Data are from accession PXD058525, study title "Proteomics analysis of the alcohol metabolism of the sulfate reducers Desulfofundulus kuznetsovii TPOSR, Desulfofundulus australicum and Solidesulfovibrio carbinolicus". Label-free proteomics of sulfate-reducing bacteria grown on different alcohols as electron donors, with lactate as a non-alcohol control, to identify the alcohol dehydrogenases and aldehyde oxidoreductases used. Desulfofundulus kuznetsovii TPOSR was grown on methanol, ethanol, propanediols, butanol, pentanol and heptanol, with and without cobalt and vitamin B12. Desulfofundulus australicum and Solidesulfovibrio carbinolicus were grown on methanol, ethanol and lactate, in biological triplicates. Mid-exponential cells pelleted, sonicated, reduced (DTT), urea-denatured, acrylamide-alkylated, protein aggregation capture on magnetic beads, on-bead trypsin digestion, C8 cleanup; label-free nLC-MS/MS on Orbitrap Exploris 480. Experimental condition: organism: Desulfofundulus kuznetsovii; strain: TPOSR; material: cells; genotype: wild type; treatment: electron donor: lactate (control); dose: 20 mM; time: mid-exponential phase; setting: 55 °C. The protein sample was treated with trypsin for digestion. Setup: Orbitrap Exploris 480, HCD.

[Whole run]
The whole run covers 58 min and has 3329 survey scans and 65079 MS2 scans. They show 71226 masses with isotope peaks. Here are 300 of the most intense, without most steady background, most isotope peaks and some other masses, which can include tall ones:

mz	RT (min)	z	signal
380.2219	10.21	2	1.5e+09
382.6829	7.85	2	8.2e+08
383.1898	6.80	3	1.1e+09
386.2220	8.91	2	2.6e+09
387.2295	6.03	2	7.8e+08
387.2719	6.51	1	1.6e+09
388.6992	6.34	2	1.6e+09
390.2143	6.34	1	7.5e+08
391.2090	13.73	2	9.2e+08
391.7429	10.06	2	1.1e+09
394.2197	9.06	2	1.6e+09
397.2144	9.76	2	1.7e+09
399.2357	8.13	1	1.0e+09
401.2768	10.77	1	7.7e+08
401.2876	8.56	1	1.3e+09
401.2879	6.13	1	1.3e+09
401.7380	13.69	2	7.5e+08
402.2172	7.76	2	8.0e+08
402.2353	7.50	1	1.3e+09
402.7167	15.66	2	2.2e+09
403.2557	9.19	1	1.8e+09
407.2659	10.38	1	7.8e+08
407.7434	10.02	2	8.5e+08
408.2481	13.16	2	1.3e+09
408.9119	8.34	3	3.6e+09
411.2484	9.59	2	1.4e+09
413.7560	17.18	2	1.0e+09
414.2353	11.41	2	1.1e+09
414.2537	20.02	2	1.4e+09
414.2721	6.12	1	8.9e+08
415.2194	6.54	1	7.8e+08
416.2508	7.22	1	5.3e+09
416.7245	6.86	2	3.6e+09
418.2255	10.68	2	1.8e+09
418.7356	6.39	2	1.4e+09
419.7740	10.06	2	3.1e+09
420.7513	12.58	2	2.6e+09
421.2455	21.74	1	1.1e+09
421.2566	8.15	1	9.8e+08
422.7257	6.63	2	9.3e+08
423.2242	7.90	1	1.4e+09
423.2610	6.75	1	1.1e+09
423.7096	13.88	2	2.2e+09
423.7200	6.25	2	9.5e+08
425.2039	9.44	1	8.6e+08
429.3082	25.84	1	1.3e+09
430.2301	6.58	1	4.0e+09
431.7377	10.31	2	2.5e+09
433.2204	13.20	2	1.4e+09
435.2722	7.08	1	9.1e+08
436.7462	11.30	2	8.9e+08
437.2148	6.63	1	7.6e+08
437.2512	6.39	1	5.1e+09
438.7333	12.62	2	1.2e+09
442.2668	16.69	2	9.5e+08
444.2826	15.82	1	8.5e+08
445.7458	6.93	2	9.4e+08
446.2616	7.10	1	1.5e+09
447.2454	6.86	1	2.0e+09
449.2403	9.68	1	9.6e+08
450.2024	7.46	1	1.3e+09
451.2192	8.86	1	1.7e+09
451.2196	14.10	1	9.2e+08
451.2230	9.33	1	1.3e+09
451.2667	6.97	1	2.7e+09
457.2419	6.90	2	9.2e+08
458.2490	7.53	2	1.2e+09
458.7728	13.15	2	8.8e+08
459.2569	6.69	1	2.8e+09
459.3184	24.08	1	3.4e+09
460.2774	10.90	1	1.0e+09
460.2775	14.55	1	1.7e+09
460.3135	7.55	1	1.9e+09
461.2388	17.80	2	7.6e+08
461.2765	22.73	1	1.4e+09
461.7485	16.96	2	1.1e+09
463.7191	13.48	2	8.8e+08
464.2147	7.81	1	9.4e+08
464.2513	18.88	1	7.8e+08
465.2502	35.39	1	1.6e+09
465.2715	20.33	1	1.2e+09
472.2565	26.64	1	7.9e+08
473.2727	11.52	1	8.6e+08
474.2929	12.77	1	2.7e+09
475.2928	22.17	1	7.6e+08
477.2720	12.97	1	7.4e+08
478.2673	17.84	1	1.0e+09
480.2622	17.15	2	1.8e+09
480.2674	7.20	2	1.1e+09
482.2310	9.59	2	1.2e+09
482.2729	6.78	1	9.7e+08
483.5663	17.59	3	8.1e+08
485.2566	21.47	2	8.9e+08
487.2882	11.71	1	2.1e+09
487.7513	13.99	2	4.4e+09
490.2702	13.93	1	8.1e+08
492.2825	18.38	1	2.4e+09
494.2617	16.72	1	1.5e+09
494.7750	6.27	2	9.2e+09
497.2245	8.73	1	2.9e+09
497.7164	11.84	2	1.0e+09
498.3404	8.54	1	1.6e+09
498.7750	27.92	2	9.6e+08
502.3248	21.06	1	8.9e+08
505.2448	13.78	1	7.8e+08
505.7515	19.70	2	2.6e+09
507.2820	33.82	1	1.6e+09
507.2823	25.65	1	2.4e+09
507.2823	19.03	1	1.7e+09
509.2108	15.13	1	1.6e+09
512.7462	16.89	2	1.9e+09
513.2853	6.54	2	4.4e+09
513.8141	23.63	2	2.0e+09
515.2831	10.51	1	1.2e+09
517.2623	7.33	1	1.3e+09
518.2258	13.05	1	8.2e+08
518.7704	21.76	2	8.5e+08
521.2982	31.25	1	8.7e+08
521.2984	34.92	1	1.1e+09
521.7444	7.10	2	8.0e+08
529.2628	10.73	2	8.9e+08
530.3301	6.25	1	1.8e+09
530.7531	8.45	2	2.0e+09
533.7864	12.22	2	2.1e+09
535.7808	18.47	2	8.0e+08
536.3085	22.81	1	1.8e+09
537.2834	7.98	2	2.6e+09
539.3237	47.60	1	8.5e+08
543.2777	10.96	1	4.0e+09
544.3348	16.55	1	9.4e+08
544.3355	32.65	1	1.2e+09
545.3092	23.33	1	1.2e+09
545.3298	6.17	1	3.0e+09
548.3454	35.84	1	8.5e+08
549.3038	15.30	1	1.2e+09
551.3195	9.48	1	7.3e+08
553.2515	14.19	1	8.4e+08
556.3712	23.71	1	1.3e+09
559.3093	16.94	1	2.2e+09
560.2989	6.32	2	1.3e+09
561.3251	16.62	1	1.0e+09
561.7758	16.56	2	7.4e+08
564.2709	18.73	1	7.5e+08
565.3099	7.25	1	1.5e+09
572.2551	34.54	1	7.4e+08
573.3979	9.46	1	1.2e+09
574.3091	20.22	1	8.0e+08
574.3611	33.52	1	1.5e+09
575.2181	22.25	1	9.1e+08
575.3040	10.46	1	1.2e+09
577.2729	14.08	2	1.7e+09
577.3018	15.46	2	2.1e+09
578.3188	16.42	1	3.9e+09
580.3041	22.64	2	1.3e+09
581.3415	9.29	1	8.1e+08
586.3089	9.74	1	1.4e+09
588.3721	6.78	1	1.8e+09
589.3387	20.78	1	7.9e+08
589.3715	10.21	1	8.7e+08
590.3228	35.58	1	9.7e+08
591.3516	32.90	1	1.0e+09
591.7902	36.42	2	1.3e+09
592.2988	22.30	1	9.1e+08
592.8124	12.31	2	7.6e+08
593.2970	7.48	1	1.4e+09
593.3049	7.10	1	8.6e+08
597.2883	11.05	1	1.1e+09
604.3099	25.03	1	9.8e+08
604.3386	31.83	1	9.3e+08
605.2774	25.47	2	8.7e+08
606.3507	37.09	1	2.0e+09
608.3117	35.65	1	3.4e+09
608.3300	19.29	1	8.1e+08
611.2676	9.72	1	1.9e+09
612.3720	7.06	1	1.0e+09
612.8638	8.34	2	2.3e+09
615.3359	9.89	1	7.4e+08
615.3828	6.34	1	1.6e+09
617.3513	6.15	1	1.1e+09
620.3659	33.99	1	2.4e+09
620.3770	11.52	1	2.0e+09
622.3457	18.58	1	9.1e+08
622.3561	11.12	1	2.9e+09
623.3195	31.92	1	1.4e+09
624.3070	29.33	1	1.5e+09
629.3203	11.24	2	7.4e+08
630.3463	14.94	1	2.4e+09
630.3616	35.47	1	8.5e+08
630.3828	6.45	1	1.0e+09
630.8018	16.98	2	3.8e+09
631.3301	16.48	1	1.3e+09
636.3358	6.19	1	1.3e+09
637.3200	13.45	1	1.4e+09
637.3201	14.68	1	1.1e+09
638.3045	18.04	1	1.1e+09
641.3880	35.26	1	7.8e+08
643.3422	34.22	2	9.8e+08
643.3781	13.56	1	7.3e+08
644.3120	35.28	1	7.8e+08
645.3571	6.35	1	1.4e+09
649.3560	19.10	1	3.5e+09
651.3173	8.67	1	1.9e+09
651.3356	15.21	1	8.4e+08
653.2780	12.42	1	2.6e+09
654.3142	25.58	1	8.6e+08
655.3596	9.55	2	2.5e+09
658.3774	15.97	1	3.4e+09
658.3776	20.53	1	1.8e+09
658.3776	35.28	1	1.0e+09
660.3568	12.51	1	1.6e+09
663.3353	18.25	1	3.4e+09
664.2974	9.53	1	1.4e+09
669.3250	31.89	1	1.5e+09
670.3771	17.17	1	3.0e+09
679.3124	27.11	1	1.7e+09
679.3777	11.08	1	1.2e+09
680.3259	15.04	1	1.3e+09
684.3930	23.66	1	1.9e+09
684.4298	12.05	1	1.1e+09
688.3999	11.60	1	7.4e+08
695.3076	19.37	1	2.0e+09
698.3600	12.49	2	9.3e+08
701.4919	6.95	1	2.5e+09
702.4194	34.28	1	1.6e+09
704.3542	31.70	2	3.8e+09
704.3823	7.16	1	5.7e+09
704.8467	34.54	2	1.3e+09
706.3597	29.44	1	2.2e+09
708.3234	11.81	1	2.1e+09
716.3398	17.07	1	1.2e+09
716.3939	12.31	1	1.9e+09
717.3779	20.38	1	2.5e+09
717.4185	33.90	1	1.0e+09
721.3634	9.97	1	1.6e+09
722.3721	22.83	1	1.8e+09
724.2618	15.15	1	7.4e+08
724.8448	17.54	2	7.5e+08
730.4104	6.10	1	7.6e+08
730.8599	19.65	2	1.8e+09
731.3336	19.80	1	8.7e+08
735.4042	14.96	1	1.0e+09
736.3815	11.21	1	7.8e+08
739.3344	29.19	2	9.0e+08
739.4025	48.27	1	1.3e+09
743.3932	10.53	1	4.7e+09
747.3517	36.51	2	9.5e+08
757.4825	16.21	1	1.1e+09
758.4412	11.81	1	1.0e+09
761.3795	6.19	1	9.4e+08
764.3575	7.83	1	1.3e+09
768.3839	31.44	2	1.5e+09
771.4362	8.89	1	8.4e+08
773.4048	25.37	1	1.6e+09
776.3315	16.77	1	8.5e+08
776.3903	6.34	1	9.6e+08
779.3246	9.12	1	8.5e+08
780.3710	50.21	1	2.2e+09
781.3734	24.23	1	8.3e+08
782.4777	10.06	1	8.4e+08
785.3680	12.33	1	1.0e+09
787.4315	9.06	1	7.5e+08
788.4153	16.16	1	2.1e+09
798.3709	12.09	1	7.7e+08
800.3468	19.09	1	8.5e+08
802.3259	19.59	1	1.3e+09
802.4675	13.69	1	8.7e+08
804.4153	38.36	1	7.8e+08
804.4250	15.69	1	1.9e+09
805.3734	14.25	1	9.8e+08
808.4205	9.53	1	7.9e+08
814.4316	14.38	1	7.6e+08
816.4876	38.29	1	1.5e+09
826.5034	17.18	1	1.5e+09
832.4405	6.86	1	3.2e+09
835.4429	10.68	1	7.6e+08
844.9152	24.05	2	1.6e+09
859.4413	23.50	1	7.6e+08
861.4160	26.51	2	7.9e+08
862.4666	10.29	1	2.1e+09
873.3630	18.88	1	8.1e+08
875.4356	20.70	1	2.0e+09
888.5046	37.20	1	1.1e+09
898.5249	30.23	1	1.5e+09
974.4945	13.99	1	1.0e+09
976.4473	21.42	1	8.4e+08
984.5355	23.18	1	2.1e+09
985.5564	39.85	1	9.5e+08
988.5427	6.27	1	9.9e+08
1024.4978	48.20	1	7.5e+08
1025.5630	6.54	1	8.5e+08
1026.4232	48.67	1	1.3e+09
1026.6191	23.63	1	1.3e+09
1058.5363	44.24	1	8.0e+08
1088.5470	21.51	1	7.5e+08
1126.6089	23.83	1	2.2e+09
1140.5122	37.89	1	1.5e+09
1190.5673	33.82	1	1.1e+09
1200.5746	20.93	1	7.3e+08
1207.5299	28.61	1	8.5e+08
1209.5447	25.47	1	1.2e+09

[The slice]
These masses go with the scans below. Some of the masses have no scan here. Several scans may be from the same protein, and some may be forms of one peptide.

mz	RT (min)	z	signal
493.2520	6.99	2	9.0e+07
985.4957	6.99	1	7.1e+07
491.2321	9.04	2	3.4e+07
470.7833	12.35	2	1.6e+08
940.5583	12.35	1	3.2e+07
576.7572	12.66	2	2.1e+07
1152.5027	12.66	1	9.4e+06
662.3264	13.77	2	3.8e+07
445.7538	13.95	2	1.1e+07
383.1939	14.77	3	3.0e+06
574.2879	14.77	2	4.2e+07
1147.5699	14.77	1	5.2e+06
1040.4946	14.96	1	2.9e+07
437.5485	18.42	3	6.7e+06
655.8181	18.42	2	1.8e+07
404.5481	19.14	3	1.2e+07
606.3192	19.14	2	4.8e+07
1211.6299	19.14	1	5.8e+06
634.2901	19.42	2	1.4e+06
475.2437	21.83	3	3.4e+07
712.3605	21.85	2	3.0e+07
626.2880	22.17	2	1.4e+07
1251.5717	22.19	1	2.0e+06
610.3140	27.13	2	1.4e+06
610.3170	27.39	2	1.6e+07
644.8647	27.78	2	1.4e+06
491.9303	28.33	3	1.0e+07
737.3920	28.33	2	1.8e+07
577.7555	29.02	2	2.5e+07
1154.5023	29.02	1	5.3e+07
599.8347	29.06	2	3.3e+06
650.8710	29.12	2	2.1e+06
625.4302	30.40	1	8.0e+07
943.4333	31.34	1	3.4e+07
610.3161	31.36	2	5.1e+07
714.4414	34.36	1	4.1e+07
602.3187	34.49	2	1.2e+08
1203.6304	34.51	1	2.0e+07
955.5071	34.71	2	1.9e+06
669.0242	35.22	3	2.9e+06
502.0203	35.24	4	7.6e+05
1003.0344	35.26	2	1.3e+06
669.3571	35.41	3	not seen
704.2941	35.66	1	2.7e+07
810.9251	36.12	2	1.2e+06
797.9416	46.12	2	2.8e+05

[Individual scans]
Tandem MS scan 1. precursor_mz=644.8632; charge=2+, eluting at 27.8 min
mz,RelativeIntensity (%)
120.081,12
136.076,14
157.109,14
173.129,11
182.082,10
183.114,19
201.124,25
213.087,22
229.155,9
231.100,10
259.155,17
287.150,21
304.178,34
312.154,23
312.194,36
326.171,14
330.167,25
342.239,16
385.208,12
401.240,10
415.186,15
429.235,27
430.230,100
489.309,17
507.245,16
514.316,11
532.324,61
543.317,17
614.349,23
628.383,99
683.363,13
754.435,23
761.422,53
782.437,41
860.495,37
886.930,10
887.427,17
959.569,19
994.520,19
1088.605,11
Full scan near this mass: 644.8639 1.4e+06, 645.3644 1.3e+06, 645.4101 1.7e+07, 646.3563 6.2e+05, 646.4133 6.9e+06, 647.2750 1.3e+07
Match: VTEVVFAIPADK, high
What each peak is:
430.230	y4
543.317	y5
614.349	y6
761.422	y7
860.495	y8
959.569	y9
1088.605	y10
201.124	b2
330.167	b3
429.235	b4
183.114	b2-H2O
312.154	b3-H2O
173.129	a2
401.240	a4
213.087	internal TE-H2O
231.100	internal TE
120.081	immonium F

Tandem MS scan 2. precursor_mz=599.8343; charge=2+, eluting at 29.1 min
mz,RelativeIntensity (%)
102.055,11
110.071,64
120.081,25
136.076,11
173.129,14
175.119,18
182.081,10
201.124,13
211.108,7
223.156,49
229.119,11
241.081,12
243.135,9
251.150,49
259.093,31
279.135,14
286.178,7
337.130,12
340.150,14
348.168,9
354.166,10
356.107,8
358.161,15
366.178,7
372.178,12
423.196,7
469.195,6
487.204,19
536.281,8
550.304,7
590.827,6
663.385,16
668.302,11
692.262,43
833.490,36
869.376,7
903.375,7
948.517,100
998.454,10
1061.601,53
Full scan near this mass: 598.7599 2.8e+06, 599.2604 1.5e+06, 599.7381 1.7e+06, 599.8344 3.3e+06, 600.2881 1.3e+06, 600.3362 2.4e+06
Match: HLDGILFIDR, high
What each peak is:
175.119	y1
550.304	y4
663.385	y5
833.490	y7
948.517	y8
1061.601	y9
251.150	b2
366.178	b3
423.196	b4
536.281	b5
348.168	b3-H2O
223.156	a2
590.827	precursor-H2O 2+
201.124	internal LD-CO
229.119	internal LD
110.071	immonium H
120.081	immonium F

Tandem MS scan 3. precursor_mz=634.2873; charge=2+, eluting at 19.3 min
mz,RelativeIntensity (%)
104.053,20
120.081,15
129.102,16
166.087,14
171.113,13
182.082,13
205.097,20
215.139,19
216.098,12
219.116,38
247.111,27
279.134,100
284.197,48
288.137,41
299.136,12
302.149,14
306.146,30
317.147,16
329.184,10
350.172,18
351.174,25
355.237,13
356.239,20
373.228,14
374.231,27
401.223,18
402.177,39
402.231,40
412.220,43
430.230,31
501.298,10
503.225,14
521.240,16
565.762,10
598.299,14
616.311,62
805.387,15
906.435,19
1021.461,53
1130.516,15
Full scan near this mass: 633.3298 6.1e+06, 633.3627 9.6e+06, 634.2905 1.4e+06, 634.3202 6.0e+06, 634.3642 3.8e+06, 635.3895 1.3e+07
Match: M(ox)VDTSDEWIR, fairly high
What each peak is:
805.387	y6
906.435	y7
1021.461	y8
247.111	b2
219.116	a2
104.053	immonium M

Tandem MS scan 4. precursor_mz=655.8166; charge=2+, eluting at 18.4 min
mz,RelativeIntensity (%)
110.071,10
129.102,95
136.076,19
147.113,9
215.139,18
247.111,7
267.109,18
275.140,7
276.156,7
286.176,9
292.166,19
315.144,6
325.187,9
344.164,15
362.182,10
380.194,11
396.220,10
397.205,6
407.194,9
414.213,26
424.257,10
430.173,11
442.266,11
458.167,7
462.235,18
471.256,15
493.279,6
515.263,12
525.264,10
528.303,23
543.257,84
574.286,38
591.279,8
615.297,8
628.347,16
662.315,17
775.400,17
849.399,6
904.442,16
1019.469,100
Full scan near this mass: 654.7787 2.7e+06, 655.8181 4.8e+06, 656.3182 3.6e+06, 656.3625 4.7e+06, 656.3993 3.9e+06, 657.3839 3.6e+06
Match: YKDELAEWEK, high
What each peak is:
147.113	y1
276.156	y2
462.235	y3
591.279	y4
662.315	y5
775.400	y6
904.442	y7
1019.469	y8
574.286	y9 2+
292.166	b2
407.194	b3
849.399	b7
129.102	y1-H2O
275.140	b2-NH3
136.076	immonium Y

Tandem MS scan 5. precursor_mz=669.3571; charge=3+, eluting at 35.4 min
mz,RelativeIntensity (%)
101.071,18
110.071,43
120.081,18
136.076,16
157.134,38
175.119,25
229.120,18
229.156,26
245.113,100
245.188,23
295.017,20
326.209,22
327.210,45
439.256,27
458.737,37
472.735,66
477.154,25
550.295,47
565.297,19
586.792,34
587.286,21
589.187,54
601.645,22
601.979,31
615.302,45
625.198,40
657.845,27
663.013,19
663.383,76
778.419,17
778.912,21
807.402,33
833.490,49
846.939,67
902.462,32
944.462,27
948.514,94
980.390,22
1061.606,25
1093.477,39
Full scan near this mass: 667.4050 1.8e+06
Match: ALQHEIDHLDGILFIDR isolated at M+1, high
What each peak is:
175.119	y1
550.295	y4
663.383	y5
833.490	y7
948.514	y8
1061.606	y9
778.419	y13 2+
846.939	y14 2+
807.402	b7
944.462	b8
472.735	b8 2+
586.792	b10 2+
615.302	b11 2+
902.462	y15-NH3 2+
157.134	a2
663.013	precursor-H2O 3+
229.120	internal ID
101.071	immonium Q
110.071	immonium H
120.081	immonium F

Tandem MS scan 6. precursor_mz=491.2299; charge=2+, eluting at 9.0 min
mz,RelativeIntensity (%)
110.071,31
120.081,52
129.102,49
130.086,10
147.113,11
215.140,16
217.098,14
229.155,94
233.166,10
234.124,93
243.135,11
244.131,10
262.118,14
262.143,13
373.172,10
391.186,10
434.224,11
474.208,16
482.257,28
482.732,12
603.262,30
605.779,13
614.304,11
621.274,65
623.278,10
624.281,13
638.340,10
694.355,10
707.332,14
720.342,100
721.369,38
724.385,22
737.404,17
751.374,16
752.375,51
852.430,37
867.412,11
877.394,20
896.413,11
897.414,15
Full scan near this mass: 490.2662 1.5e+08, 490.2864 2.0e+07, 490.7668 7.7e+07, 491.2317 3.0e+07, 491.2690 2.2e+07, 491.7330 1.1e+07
Match: NFVETEDK, fairly high
What each peak is:
147.113	y1
262.143	y2
391.186	y3
621.274	y5
720.342	y6
867.412	y7
262.118	b2
129.102	y1-H2O
130.086	y1-NH3
244.131	y2-H2O
373.172	y3-H2O
603.262	y5-H2O
234.124	a2
120.081	immonium F

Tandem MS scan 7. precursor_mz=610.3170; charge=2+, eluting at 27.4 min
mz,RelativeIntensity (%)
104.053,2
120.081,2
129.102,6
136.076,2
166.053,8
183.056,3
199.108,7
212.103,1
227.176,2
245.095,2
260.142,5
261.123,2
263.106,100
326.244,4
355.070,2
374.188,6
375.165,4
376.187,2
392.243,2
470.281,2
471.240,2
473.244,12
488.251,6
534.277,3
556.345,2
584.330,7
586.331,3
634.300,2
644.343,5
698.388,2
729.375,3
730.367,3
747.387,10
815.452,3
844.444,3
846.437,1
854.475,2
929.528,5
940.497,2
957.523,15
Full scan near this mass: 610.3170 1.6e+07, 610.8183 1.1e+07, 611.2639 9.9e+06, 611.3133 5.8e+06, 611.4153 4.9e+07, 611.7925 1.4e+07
Match: MKNPYLPLPM(ox), high
What each peak is:
166.053	y1
263.106	y2
376.187	y3
473.244	y4
586.331	y5
846.437	y7
260.142	b2
374.188	b3
471.240	b4
634.300	b5
747.387	b6
844.444	b7
957.523	b8
199.108	y2-CH4SO
245.095	y2-H2O
729.375	b6-H2O
730.367	b6-NH3
940.497	b8-NH3
929.528	a8
212.103	internal NP
261.123	internal PY
375.165	internal NPY
488.251	internal NPYL
104.053	immonium M
136.076	immonium Y

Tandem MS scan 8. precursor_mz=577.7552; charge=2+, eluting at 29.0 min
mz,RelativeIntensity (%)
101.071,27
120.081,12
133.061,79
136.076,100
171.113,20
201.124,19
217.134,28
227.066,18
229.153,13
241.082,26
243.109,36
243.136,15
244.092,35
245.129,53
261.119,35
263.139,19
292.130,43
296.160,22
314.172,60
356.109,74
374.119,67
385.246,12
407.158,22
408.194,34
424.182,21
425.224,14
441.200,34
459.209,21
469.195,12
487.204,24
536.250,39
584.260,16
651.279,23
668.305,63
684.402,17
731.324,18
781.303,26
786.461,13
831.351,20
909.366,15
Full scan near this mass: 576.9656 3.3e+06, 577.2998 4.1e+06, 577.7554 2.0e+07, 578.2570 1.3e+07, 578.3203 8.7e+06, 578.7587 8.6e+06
Match: EEDIPFYQN, high
What each peak is:
133.061	y1
261.119	y2
424.182	y3
668.305	y5
374.119	b3
487.204	b4
584.260	b5
731.324	b6
243.109	y2-H2O
244.092	y2-NH3
407.158	y3-NH3
651.279	y5-NH3
241.082	b2-H2O
356.109	b3-H2O
469.195	b4-H2O
459.209	a4
217.134	internal PF-CO
245.129	internal PF
292.130	internal YQ
408.194	internal PFY
536.250	internal PFYQ
101.071	immonium Q
120.081	immonium F
136.076	immonium Y

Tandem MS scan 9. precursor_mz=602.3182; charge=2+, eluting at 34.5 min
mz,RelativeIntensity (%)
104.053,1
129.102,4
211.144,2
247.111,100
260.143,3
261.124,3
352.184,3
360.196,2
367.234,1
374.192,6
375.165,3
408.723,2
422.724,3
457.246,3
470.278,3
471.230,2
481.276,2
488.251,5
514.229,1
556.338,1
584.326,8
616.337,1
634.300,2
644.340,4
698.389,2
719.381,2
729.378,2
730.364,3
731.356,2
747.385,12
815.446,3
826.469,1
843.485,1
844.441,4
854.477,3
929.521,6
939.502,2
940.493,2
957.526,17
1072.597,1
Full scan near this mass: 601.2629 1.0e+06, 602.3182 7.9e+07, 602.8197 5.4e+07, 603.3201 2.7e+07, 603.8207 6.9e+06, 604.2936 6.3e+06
Compared with scan 7, the neutral mass is about 16.00 Da lighter. Shared peaks include that scan's b2, b3, b5, b6, b7 and b8. Shifted by that mass: scan 7's y2 to 247.111, y3 to 360.196, y4 to 457.246.
Match: MKNPYLPLPM, high
What each peak is:
247.111	y2
360.196	y3
457.246	y4
1072.597	y9
260.143	b2
374.192	b3
634.300	b5
747.385	b6
844.441	b7
422.724	b7 2+
957.526	b8
729.378	b6-H2O
730.364	b6-NH3
939.502	b8-H2O
940.493	b8-NH3
211.144	internal LP
261.124	internal PY
375.165	internal NPY
488.251	internal NPYL
104.053	immonium M

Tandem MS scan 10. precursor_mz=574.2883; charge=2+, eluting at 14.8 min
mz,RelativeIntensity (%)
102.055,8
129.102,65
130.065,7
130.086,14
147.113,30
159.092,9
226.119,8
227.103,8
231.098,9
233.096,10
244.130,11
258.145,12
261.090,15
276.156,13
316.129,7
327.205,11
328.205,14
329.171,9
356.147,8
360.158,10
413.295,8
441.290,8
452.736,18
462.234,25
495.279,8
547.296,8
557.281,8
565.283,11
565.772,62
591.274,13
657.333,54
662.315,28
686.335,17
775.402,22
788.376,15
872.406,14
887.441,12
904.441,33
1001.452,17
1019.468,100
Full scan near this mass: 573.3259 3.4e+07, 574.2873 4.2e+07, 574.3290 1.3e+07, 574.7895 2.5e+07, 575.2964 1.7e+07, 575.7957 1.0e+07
Relative to scan 4, the neutral mass is about 163.06 Da lighter. The peaks in common include that scan's y1, y2, y3, y4, y5, y6, y7 and y8. Shifted by that mass: scan 4's b3 to 244.130 (b2 here), b7 to 686.335 (b6 here).
Match: KDELAEWEK, high
What each peak is:
147.113	y1
276.156	y2
462.234	y3
591.274	y4
662.315	y5
775.402	y6
904.441	y7
1019.468	y8
244.130	b2
686.335	b6
1001.452	b8
129.102	y1-H2O
130.086	y1-NH3
258.145	y2-H2O
226.119	b2-H2O
227.103	b2-NH3
356.147	b3-NH3
565.283	precursor-H2O 2+
565.772	precursor-NH3 2+
316.129	internal EW
102.055	immonium E
159.092	immonium W

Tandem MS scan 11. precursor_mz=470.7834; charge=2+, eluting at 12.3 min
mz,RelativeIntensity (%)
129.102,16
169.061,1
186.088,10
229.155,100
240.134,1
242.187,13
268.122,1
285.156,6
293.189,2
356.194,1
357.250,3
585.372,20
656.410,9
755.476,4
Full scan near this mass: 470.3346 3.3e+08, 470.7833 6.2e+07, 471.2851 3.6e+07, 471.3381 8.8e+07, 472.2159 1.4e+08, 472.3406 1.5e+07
Match: ANVAPIISR, fairly high
What each peak is:
585.372	y5
293.189	y5 2+
656.410	y6
755.476	y7
186.088	b2
285.156	b3
356.194	b4
169.061	b2-NH3

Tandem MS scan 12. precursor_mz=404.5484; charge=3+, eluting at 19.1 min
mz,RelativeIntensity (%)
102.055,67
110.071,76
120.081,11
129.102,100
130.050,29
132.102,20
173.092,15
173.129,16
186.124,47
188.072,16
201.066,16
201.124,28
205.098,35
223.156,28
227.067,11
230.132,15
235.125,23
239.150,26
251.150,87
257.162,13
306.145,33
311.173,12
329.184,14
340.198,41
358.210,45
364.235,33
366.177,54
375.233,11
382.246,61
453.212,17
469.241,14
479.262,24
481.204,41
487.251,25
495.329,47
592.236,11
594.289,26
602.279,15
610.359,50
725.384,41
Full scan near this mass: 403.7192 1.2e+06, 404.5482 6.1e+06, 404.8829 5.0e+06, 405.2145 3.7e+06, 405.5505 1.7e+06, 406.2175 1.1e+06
Match: GKATEDDLHLL, high
What each peak is:
132.102	y1
382.246	y3
495.329	y4
610.359	y5
725.384	y6
186.124	b2
257.162	b3
358.210	b4
487.251	b5
602.279	b6
364.235	y3-H2O
239.150	b3-H2O
120.081	b3-H2O 2+
340.198	b4-H2O
469.241	b5-H2O
235.125	b5-H2O 2+
173.092	internal AT
223.156	internal LH-CO
251.150	internal LH
366.177	internal DLH
479.262	internal DLHL
481.204	internal DDLH
102.055	immonium E
110.071	immonium H

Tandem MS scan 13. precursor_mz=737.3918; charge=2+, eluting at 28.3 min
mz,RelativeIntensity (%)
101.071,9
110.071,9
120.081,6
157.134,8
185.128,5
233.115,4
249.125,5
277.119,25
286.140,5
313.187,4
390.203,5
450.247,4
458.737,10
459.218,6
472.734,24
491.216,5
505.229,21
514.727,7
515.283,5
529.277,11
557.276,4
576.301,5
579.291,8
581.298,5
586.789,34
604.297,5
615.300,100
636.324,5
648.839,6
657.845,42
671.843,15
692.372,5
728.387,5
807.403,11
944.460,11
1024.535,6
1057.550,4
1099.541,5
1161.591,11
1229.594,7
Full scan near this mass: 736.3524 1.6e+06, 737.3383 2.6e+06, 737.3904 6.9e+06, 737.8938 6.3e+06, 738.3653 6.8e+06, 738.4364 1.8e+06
Match: ALQHEIDHLDGIL, high
What each peak is:
1024.535	y9
1161.591	y10
581.298	y10 2+
185.128	b2
313.187	b3
450.247	b4
579.291	b5
692.372	b6
807.403	b7
944.460	b8
472.734	b8 2+
1057.550	b9
529.277	b9 2+
586.789	b10 2+
1229.594	b11
615.300	b11 2+
671.843	b12 2+
636.324	y11-H2O 2+
157.134	a2
728.387	precursor-H2O 2+
286.140	internal LDG
101.071	immonium Q
110.071	immonium H

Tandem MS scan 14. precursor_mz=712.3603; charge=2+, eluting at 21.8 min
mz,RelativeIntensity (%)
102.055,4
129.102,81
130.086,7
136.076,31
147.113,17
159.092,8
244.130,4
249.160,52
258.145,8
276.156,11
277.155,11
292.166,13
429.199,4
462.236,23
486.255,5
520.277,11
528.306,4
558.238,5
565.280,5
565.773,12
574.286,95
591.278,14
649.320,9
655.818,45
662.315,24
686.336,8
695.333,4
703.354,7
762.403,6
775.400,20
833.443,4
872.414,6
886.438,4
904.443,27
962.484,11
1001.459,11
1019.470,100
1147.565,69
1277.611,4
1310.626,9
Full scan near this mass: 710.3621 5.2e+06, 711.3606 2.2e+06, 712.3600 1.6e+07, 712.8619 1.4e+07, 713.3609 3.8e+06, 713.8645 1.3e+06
Compared with scan 4, this peptide measures about 113.09 Da heavier. Shared peaks include scan 4's y2, y3, y4, y5, y6, y7, y8 and y9 2+. Moved by the same mass: scan 4's b3 to 520.277 (b4 here), b7 to 962.484 (b8 here).
Match: LYKDELAEWEK, high
What each peak is:
147.113	y1
276.156	y2
462.236	y3
591.278	y4
662.315	y5
775.400	y6
904.443	y7
1019.470	y8
1147.565	y9
574.286	y9 2+
1310.626	y10
655.818	y10 2+
277.155	b2
520.277	b4
649.320	b5
762.403	b6
833.443	b7
962.484	b8
1277.611	b10
129.102	y1-H2O
130.086	y1-NH3
258.145	y2-H2O
886.438	y7-H2O
1001.459	y8-H2O
565.280	y9-H2O 2+
249.160	a2
703.354	precursor-H2O 2+
244.130	internal KD
292.166	internal YK
429.199	internal DELA
486.255	internal KDEL
102.055	immonium E
136.076	immonium Y
159.092	immonium W

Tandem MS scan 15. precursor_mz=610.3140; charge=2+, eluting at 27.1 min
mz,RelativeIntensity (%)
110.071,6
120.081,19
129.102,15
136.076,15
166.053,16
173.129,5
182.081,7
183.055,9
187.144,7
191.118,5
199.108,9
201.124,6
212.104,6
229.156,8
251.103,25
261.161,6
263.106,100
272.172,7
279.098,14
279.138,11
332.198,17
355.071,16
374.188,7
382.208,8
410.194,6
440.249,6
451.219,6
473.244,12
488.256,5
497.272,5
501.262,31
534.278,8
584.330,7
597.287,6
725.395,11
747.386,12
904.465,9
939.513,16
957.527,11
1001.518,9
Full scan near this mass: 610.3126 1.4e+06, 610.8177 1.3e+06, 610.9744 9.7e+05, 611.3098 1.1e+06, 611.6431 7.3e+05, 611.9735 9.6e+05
Same precursor as scan 7 and at about the same time. The peaks in common include that scan's b3, b6, b8, y1, y2 and y4.
Match: MKNPYLPLPM(ox), low
What each peak is:
166.053	y1
263.106	y2
473.244	y4
374.188	b3
747.386	b6
957.527	b8
199.108	y2-CH4SO
939.513	b8-H2O
136.076	immonium Y

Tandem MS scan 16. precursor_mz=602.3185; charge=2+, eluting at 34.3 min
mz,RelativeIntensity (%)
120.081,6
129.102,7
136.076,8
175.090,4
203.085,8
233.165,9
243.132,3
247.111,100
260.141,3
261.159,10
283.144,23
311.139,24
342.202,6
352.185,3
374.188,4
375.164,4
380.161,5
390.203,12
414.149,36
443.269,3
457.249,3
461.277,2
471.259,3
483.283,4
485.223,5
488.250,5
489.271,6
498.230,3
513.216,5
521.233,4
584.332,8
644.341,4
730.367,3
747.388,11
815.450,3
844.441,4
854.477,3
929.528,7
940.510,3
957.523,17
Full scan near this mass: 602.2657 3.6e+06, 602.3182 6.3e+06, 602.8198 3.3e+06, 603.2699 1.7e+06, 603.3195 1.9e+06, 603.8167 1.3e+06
The same precursor as scan 9 and at about the same time. The peaks in common include that scan's b2, b3, b6, b7, b8, y2 and y4.
Match: MKNPYLPLPM, high
What each peak is:
247.111	y2
457.249	y4
260.141	b2
374.188	b3
747.388	b6
844.441	b7
957.523	b8
730.367	b6-NH3
929.528	a8
375.164	internal NPY
471.259	internal PYLP
488.250	internal NPYL
136.076	immonium Y

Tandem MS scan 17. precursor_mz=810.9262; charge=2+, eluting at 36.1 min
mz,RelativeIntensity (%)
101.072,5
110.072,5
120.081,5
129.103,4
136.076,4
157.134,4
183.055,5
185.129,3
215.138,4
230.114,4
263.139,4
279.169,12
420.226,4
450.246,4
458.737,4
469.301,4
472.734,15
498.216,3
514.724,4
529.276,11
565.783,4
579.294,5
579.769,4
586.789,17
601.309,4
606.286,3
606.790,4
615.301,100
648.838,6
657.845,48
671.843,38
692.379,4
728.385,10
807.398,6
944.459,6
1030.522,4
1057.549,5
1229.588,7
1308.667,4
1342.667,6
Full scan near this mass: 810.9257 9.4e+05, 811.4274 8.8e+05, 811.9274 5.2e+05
Compared with scan 13, the neutral mass is about 147.07 Da heavier. Recurring here: that scan's b8, b8 2+, b9, b9 2+, b10 2+, b11, b11 2+ and b12 2+. Moved by the same mass: that scan's y10 to 1308.667 (y11 here).
Match: ALQHEIDHLDGILF, high
What each peak is:
279.169	y2
1308.667	y11
185.129	b2
450.246	b4
579.294	b5
692.379	b6
807.398	b7
944.459	b8
472.734	b8 2+
1057.549	b9
529.276	b9 2+
586.789	b10 2+
1229.588	b11
615.301	b11 2+
1342.667	b12
671.843	b12 2+
728.385	b13 2+
606.286	b11-H2O 2+
606.790	b11-NH3 2+
157.134	a2
101.072	immonium Q
110.072	immonium H
120.081	immonium F

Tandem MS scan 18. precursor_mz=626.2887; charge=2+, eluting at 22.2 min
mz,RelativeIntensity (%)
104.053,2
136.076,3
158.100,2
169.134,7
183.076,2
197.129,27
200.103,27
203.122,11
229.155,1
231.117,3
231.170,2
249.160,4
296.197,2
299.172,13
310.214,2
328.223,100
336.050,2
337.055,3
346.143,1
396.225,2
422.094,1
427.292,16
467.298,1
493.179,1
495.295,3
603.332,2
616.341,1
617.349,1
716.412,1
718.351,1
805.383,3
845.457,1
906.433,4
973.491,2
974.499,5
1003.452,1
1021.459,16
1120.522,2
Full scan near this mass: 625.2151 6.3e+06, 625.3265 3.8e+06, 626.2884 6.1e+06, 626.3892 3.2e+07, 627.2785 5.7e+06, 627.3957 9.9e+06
Relative to scan 3, this peptide measures about 16.00 Da lighter. Recurring here: scan 3's y6, y7 and y8. Shifted by that mass: scan 3's b2 to 231.117.
Match: MVDTSDEWIR, high
What each peak is:
603.332	y4
718.351	y5
805.383	y6
906.433	y7
1021.459	y8
1120.522	y9
231.117	b2
346.143	b3
1003.452	y8-H2O
203.122	a2
104.053	immonium M

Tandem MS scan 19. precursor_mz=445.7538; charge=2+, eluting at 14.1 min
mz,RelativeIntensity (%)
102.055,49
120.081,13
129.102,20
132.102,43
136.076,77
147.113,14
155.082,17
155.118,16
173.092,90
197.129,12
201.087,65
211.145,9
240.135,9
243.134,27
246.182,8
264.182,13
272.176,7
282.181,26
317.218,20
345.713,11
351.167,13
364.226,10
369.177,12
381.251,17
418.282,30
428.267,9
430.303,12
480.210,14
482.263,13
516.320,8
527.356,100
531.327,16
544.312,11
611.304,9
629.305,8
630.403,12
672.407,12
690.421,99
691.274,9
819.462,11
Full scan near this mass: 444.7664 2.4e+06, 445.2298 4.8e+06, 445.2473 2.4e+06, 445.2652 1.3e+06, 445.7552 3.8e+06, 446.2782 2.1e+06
Match: AEYPLAVK, high
What each peak is:
147.113	y1
246.182	y2
317.218	y3
430.303	y4
527.356	y5
264.182	y5 2+
690.421	y6
345.713	y6 2+
819.462	y7
201.087	b2
129.102	y1-H2O
173.092	a2
211.145	internal PL
282.181	internal PLA
381.251	internal PLAV
102.055	immonium E
136.076	immonium Y

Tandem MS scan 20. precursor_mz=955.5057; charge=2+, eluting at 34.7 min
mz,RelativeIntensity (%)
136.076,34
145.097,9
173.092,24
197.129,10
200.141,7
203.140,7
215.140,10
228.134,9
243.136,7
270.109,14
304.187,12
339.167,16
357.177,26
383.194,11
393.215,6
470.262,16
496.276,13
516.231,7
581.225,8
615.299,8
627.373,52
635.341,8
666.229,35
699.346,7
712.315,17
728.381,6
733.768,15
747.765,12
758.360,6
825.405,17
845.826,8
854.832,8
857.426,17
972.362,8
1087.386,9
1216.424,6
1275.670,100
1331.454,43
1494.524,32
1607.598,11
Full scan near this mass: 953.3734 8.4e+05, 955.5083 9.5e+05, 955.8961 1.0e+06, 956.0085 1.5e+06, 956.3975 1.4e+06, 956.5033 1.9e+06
Match: no confident match

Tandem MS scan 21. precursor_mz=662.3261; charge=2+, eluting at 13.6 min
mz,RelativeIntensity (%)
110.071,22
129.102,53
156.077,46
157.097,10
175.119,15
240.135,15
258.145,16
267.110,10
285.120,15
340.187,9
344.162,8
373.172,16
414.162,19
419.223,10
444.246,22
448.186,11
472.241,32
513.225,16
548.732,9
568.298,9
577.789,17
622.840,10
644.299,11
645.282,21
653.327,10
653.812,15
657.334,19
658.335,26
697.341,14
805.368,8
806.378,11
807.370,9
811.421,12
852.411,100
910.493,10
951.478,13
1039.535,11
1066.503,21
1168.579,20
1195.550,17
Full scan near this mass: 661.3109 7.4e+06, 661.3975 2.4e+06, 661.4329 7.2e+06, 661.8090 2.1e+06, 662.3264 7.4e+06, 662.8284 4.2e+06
Match: KEDVPEIVEEH, high
What each peak is:
156.077	y1
285.120	y2
414.162	y3
852.411	y7
951.478	y8
1066.503	y9
1195.550	y10
258.145	b2
373.172	b3
472.241	b4
811.421	b7
910.493	b8
1039.535	b9
1168.579	b10
267.110	y2-H2O
240.135	b2-H2O
444.246	a4
653.327	precursor-H2O 2+
653.812	precursor-NH3 2+
340.187	internal PEI
568.298	internal PEIVE
697.341	internal PEIVEE
110.071	immonium H

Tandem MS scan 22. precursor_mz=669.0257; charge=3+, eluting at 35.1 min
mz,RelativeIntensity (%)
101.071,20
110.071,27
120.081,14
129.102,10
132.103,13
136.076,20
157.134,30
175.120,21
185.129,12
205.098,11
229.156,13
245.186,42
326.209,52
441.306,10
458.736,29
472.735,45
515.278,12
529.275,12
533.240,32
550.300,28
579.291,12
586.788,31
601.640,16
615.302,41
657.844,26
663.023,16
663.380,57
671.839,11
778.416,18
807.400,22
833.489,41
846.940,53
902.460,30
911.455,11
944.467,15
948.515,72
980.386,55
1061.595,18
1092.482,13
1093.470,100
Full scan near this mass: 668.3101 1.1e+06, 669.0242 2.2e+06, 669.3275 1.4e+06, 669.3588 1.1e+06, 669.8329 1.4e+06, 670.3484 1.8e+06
Compared with scan 17, the neutral mass is about 384.22 Da heavier. Shared peaks include that scan's b5, b7, b8, b8 2+, b9 2+, b10 2+, b11 2+ and b12 2+. Shifted by that mass: that scan's y2 to 663.380 (y5 here).
Match: ALQHEIDHLDGILFIDR, high
What each peak is:
175.120	y1
550.300	y4
663.380	y5
833.489	y7
948.515	y8
1061.595	y9
778.416	y13 2+
846.940	y14 2+
185.129	b2
579.291	b5
807.400	b7
944.467	b8
472.735	b8 2+
529.275	b9 2+
586.788	b10 2+
615.302	b11 2+
671.839	b12 2+
902.460	y15-NH3 2+
157.134	a2
663.023	precursor-H2O 3+
101.071	immonium Q
110.071	immonium H
120.081	immonium F

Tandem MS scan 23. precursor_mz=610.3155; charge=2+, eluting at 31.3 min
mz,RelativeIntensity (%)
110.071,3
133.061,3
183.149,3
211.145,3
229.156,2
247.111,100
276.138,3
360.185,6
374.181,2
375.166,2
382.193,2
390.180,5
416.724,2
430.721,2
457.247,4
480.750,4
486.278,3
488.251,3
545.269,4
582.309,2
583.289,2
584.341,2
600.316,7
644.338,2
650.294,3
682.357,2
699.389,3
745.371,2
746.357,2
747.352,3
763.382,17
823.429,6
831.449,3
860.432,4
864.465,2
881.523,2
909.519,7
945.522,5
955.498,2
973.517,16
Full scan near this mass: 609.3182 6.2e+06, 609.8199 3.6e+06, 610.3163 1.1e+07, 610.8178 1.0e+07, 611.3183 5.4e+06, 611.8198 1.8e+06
Compared with scan 16, this peptide measures about 15.99 Da heavier. Recurring here: that scan's y2 and y4. Shifted by that mass: that scan's b2 to 276.138, b3 to 390.180, b6 to 763.382, b7 to 860.432, b8 to 973.517.
Match: M(ox)KNPYLPLPM, high
What each peak is:
247.111	y2
457.247	y4
276.138	b2
390.180	b3
650.294	b5
763.382	b6
382.193	b6 2+
860.432	b7
430.721	b7 2+
973.517	b8
745.371	b6-H2O
746.357	b6-NH3
909.519	b8-CH4SO
955.498	b8-H2O
945.522	a8
183.149	internal LP-CO
211.145	internal LP
375.166	internal NPY
488.251	internal NPYL
584.341	internal PYLPL

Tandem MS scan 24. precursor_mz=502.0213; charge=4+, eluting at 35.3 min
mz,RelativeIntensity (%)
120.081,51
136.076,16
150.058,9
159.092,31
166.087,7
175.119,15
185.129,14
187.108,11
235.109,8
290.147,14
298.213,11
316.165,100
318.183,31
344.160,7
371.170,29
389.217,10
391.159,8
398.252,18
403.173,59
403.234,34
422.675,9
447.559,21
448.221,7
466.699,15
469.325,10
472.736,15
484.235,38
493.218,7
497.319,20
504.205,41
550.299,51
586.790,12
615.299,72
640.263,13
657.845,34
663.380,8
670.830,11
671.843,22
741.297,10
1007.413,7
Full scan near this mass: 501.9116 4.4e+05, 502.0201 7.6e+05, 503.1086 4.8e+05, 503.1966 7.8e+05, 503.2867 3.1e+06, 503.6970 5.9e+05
The same neutral mass as scan 22, at another charge and at about the same time. Recurring here: scan 22's b2, b8 2+, b10 2+, b11 2+, b12 2+, y1, y4 and y5.
Match: ALQHEIDHLDGILFIDR, high
What each peak is:
175.119	y1
290.147	y2
403.234	y3
550.299	y4
663.380	y5
185.129	b2
472.736	b8 2+
586.790	b10 2+
615.299	b11 2+
671.843	b12 2+
120.081	immonium F

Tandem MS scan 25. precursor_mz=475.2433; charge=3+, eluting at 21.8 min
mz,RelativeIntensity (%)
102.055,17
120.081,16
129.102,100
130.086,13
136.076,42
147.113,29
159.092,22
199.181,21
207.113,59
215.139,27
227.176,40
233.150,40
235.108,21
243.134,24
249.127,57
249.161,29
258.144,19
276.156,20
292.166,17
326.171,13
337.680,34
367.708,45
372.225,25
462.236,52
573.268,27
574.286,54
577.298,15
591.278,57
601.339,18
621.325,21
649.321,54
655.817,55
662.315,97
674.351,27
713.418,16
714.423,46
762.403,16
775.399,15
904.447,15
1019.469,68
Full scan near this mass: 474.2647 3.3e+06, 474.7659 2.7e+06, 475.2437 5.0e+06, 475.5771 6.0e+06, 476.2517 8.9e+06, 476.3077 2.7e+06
The same neutral mass as scan 14, in a different charge state and at about the same time. Shared peaks include scan 14's y3, y4, y5, y6, y7, y8, y9 2+ and y10 2+.
Match: LYKDELAEWEK, high
What each peak is:
147.113	y1
276.156	y2
462.236	y3
591.278	y4
662.315	y5
775.399	y6
904.447	y7
1019.469	y8
574.286	y9 2+
655.817	y10 2+
649.321	b5
762.403	b6
129.102	y1-H2O
130.086	y1-NH3
258.144	y2-H2O
573.268	y4-H2O
249.161	a2
621.325	a5
215.139	internal EL-CO
243.134	internal EL
292.166	internal YK
102.055	immonium E
136.076	immonium Y
159.092	immonium W

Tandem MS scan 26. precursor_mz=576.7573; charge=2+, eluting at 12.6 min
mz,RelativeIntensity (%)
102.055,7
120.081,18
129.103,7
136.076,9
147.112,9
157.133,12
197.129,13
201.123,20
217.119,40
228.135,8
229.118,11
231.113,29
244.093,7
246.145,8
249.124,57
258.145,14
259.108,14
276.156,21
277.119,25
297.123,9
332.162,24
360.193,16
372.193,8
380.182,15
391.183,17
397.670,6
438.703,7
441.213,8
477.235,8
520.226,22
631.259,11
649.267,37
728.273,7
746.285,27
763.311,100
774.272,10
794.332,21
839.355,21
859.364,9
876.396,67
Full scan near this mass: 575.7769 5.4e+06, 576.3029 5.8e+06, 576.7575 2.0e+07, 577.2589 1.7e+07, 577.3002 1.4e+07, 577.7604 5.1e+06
Match: EFLNEEDEK, high
What each peak is:
147.112	y1
276.156	y2
391.183	y3
520.226	y4
649.267	y5
763.311	y6
876.396	y7
438.703	y7 2+
277.119	b2
129.103	y1-H2O
258.145	y2-H2O
631.259	y5-H2O
746.285	y6-NH3
859.364	y7-NH3
259.108	b2-H2O
372.193	b3-H2O
102.055	a1
249.124	a2
228.135	internal LN
244.093	internal NE
120.081	immonium F

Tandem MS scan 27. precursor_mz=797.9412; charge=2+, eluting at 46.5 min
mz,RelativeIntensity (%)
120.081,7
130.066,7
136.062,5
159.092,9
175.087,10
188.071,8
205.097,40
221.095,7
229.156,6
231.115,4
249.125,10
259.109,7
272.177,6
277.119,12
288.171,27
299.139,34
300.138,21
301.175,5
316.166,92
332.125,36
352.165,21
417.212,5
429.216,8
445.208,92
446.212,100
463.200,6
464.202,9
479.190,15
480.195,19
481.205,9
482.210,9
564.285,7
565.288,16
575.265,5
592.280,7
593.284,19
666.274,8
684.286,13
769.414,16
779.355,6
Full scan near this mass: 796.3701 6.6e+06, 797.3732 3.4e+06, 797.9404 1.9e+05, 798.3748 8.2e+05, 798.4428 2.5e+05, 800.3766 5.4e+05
Match: no reliable match

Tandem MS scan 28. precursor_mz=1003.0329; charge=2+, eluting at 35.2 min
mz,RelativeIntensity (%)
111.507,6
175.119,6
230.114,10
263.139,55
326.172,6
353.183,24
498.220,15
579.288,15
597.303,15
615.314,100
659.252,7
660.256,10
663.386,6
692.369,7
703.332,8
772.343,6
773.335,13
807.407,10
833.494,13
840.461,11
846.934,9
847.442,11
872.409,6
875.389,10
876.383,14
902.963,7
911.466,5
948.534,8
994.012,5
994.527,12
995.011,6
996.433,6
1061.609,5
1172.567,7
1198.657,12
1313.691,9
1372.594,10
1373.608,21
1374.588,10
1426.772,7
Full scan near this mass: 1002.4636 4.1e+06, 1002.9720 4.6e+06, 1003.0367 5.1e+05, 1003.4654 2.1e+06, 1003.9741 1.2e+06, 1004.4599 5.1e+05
The same neutral mass as scan 22, at another charge and at about the same time. Shared peaks include scan 22's b5, b7, y1, y5, y7, y9 and y14 2+.
Match: ALQHEIDHLDGILFIDR, high
What each peak is:
175.119	y1
663.386	y5
833.494	y7
1061.609	y9
1198.657	y10
1313.691	y11
1426.772	y12
846.934	y14 2+
579.288	b5
692.369	b6
807.407	b7
1172.567	b10
994.012	precursor-H2O 2+
994.527	precursor-NH3 2+
847.442	y14 2+ isotope

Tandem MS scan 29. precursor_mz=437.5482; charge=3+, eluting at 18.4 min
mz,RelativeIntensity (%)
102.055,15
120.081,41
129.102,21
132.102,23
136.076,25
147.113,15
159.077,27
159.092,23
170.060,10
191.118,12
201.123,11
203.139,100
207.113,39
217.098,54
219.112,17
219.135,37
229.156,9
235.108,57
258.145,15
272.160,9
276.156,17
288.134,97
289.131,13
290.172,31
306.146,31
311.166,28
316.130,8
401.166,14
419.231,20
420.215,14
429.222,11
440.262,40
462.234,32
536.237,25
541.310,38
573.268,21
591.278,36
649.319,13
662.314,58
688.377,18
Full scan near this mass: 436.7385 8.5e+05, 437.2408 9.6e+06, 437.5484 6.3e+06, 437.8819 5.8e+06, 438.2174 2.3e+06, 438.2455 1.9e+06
Same neutral mass as scan 4, at another charge and at about the same time. Recurring here: that scan's y1, y2, y3, y4 and y5.
Match: YKDELAEWEK, high
What each peak is:
147.113	y1
276.156	y2
462.234	y3
591.278	y4
662.314	y5
536.237	b4
649.319	b5
129.102	y1-H2O
258.145	y2-H2O
573.268	y4-H2O
102.055	immonium E
136.076	immonium Y
159.092	immonium W

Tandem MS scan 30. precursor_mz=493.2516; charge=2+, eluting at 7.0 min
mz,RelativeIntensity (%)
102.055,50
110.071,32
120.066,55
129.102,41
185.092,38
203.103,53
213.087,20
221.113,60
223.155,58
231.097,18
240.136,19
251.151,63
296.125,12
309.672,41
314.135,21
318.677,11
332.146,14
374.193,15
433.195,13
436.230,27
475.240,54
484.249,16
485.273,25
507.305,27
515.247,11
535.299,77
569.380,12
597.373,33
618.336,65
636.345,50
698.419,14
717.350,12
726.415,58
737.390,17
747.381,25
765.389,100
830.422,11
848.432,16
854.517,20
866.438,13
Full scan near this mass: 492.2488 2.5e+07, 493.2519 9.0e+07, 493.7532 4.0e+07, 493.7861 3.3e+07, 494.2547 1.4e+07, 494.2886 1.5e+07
Match: HIAGGVTETT, high
What each peak is:
120.066	y1
221.113	y2
848.432	y9
251.151	b2
436.230	b5
535.299	b6
636.345	b7
318.677	b7 2+
765.389	b8
866.438	b9
102.055	y1-H2O
203.103	y2-H2O
332.146	y3-H2O
433.195	y4-H2O
830.422	y9-H2O
618.336	b7-H2O
309.672	b7-H2O 2+
747.381	b8-H2O
374.193	b8-H2O 2+
223.155	a2
507.305	a6
737.390	a8
484.249	precursor-H2O 2+
213.087	internal TE-H2O
231.097	internal TE
110.071	immonium H

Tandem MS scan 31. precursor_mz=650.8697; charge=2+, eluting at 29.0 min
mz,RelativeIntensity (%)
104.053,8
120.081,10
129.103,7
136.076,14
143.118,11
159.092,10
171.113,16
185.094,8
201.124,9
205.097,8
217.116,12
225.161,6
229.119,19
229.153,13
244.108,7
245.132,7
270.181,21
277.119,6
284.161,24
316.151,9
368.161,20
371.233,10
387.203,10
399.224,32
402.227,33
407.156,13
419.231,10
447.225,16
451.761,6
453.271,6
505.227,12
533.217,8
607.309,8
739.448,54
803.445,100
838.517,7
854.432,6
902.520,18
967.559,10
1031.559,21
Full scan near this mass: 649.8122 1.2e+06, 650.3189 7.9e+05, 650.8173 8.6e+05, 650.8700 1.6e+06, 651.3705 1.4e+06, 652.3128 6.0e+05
Match: GLVEVPM(ox)GITLR, medium
What each peak is:
803.445	y7
402.227	y7 2+
902.520	y8
451.761	y8 2+
1031.559	y9
171.113	b2
270.181	b3
399.224	b4
739.448	y7-CH4SO
838.517	y8-CH4SO
967.559	y9-CH4SO
143.118	a2
371.233	a4
201.124	internal VE-CO
229.119	internal VE
104.053	immonium M

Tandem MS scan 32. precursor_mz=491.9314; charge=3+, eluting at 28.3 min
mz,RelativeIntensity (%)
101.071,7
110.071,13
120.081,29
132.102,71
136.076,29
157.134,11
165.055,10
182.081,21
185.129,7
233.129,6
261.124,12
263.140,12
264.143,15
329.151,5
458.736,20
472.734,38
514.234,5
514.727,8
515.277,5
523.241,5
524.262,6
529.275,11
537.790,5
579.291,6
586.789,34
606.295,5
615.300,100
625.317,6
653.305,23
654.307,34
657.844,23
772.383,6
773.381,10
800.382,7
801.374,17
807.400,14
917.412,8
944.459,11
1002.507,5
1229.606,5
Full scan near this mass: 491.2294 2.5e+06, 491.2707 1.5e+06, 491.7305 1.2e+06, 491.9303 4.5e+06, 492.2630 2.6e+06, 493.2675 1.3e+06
Same neutral mass as scan 13, at another charge and at about the same time. Shared peaks include that scan's b2, b5, b7, b8, b8 2+, b9 2+, b10 2+ and b11 2+.
Match: ALQHEIDHLDGIL, high
What each peak is:
132.102	y1
185.129	b2
579.291	b5
807.400	b7
944.459	b8
472.734	b8 2+
529.275	b9 2+
586.789	b10 2+
615.300	b11 2+
606.295	b11-H2O 2+
157.134	a2
101.071	immonium Q
110.071	immonium H

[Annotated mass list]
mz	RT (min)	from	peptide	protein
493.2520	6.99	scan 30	HIAGGVTETT	S-layer homology domain-containing protein (A0A1M6LQ64)
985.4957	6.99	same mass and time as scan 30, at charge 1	HIAGGVTETT	S-layer homology domain-containing protein (A0A1M6LQ64)
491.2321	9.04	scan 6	NFVETEDK	NAD(P)H-flavin reductase (A0A1M6DM10)
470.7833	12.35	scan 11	ANVAPIISR	NADH-quinone oxidoreductase subunit F (A0A1M4XJ69)
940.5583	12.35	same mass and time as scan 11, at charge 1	ANVAPIISR	NADH-quinone oxidoreductase subunit F (A0A1M4XJ69)
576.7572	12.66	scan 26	EFLNEEDEK	NAD(P)H-flavin reductase (A0A1M6DM10)
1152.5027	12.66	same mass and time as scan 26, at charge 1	EFLNEEDEK	NAD(P)H-flavin reductase (A0A1M6DM10)
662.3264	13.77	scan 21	KEDVPEIVEEH	NADH-quinone oxidoreductase subunit F (A0A1M4XJ69)
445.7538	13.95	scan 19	AEYPLAVK	NADH-quinone oxidoreductase subunit F (A0A1M4XJ69)
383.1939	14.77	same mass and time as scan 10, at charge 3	KDELAEWEK	NAD(P)H-flavin reductase (A0A1M6DM10)
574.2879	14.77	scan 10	KDELAEWEK	NAD(P)H-flavin reductase (A0A1M6DM10)
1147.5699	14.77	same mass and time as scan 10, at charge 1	KDELAEWEK	NAD(P)H-flavin reductase (A0A1M6DM10)
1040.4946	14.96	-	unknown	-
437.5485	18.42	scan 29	YKDELAEWEK	NAD(P)H-flavin reductase (A0A1M6DM10)
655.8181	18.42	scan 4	YKDELAEWEK	NAD(P)H-flavin reductase (A0A1M6DM10)
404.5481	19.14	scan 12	GKATEDDLHLL	NADH-quinone oxidoreductase subunit F (A0A1M4XJ69)
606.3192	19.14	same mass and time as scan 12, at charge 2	GKATEDDLHLL	NADH-quinone oxidoreductase subunit F (A0A1M4XJ69)
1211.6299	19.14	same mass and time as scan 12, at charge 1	GKATEDDLHLL	NADH-quinone oxidoreductase subunit F (A0A1M4XJ69)
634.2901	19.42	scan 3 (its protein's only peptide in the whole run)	M(ox)VDTSDEWIR	fabH (rests on one peptide)
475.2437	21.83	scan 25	LYKDELAEWEK	NAD(P)H-flavin reductase (A0A1M6DM10)
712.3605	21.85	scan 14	LYKDELAEWEK	NAD(P)H-flavin reductase (A0A1M6DM10)
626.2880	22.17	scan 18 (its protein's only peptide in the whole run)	MVDTSDEWIR	fabH (rests on one peptide)
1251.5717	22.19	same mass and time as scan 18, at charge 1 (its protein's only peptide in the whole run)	MVDTSDEWIR	fabH (rests on one peptide)
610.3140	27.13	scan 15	MKNPYLPLPM(ox) (uncertain)	NAD(P)H-flavin reductase (A0A1M6DM10), if the peptide is right
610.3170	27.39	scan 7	MKNPYLPLPM(ox)	NAD(P)H-flavin reductase (A0A1M6DM10)
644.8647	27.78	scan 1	VTEVVFAIPADK	S-layer homology domain-containing protein (A0A1M6LQ64)
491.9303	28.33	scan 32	ALQHEIDHLDGIL	def
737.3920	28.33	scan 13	ALQHEIDHLDGIL	def
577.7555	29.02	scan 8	EEDIPFYQN	NADH-quinone oxidoreductase subunit F (A0A1M4XJ69)
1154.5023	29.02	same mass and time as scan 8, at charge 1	EEDIPFYQN	NADH-quinone oxidoreductase subunit F (A0A1M4XJ69)
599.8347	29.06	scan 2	HLDGILFIDR	def
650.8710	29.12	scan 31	GLVEVPM(ox)GITLR (uncertain)	NADH-quinone oxidoreductase subunit F (A0A1M4XJ69), if the peptide is right
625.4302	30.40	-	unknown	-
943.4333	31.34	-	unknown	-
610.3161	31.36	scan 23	M(ox)KNPYLPLPM	NAD(P)H-flavin reductase (A0A1M6DM10)
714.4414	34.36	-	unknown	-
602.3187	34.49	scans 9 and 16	MKNPYLPLPM	NAD(P)H-flavin reductase (A0A1M6DM10)
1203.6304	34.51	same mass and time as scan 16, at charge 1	MKNPYLPLPM	NAD(P)H-flavin reductase (A0A1M6DM10)
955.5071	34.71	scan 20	unknown	-
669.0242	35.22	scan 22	ALQHEIDHLDGILFIDR	def
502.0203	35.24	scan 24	ALQHEIDHLDGILFIDR	def
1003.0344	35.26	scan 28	ALQHEIDHLDGILFIDR	def
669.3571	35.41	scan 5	ALQHEIDHLDGILFIDR isolated at M+1	def
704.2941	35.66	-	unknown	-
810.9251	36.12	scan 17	ALQHEIDHLDGILF	def
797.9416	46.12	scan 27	unknown	-

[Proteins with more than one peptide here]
- Scans 1 and 30: 2 peptides of S-layer homology domain-containing protein (SAMN02745219_03213, A0A1M6LQ64, Desulfofundulus thermosubterraneus). These scans cover residues 442-453 and 633-642 of its 800 residues.
- Scans 2, 5, 13, 17, 22, 24, 28 and 32: 4 peptides of Peptide deformylase (def, A0A1M6BPS5, Desulfofundulus thermosubterraneus). These scans cover residues 127-143 of its 154 residues.
- Scans 4, 6, 7, 9, 10, 14, 16, 23, 25, 26 and 29: 6 peptides of NAD(P)H-flavin reductase (SAMN02745219_00969, A0A1M6DM10, Desulfofundulus thermosubterraneus). These scans cover residues 1-10, 15-22, 30-38 and 159-169 of its 279 residues. Scan 15 may belong here too.
- Scans 8, 11, 12, 19 and 21: 5 peptides of NADH-quinone oxidoreductase subunit F (SAMN02745218_01106, A0A1M4XJ69, Desulfofundulus australicus). These scans cover residues 101-111, 135-143, 267-274, 356-364 and 507-517 of its 626 residues. Scan 31 may belong here too.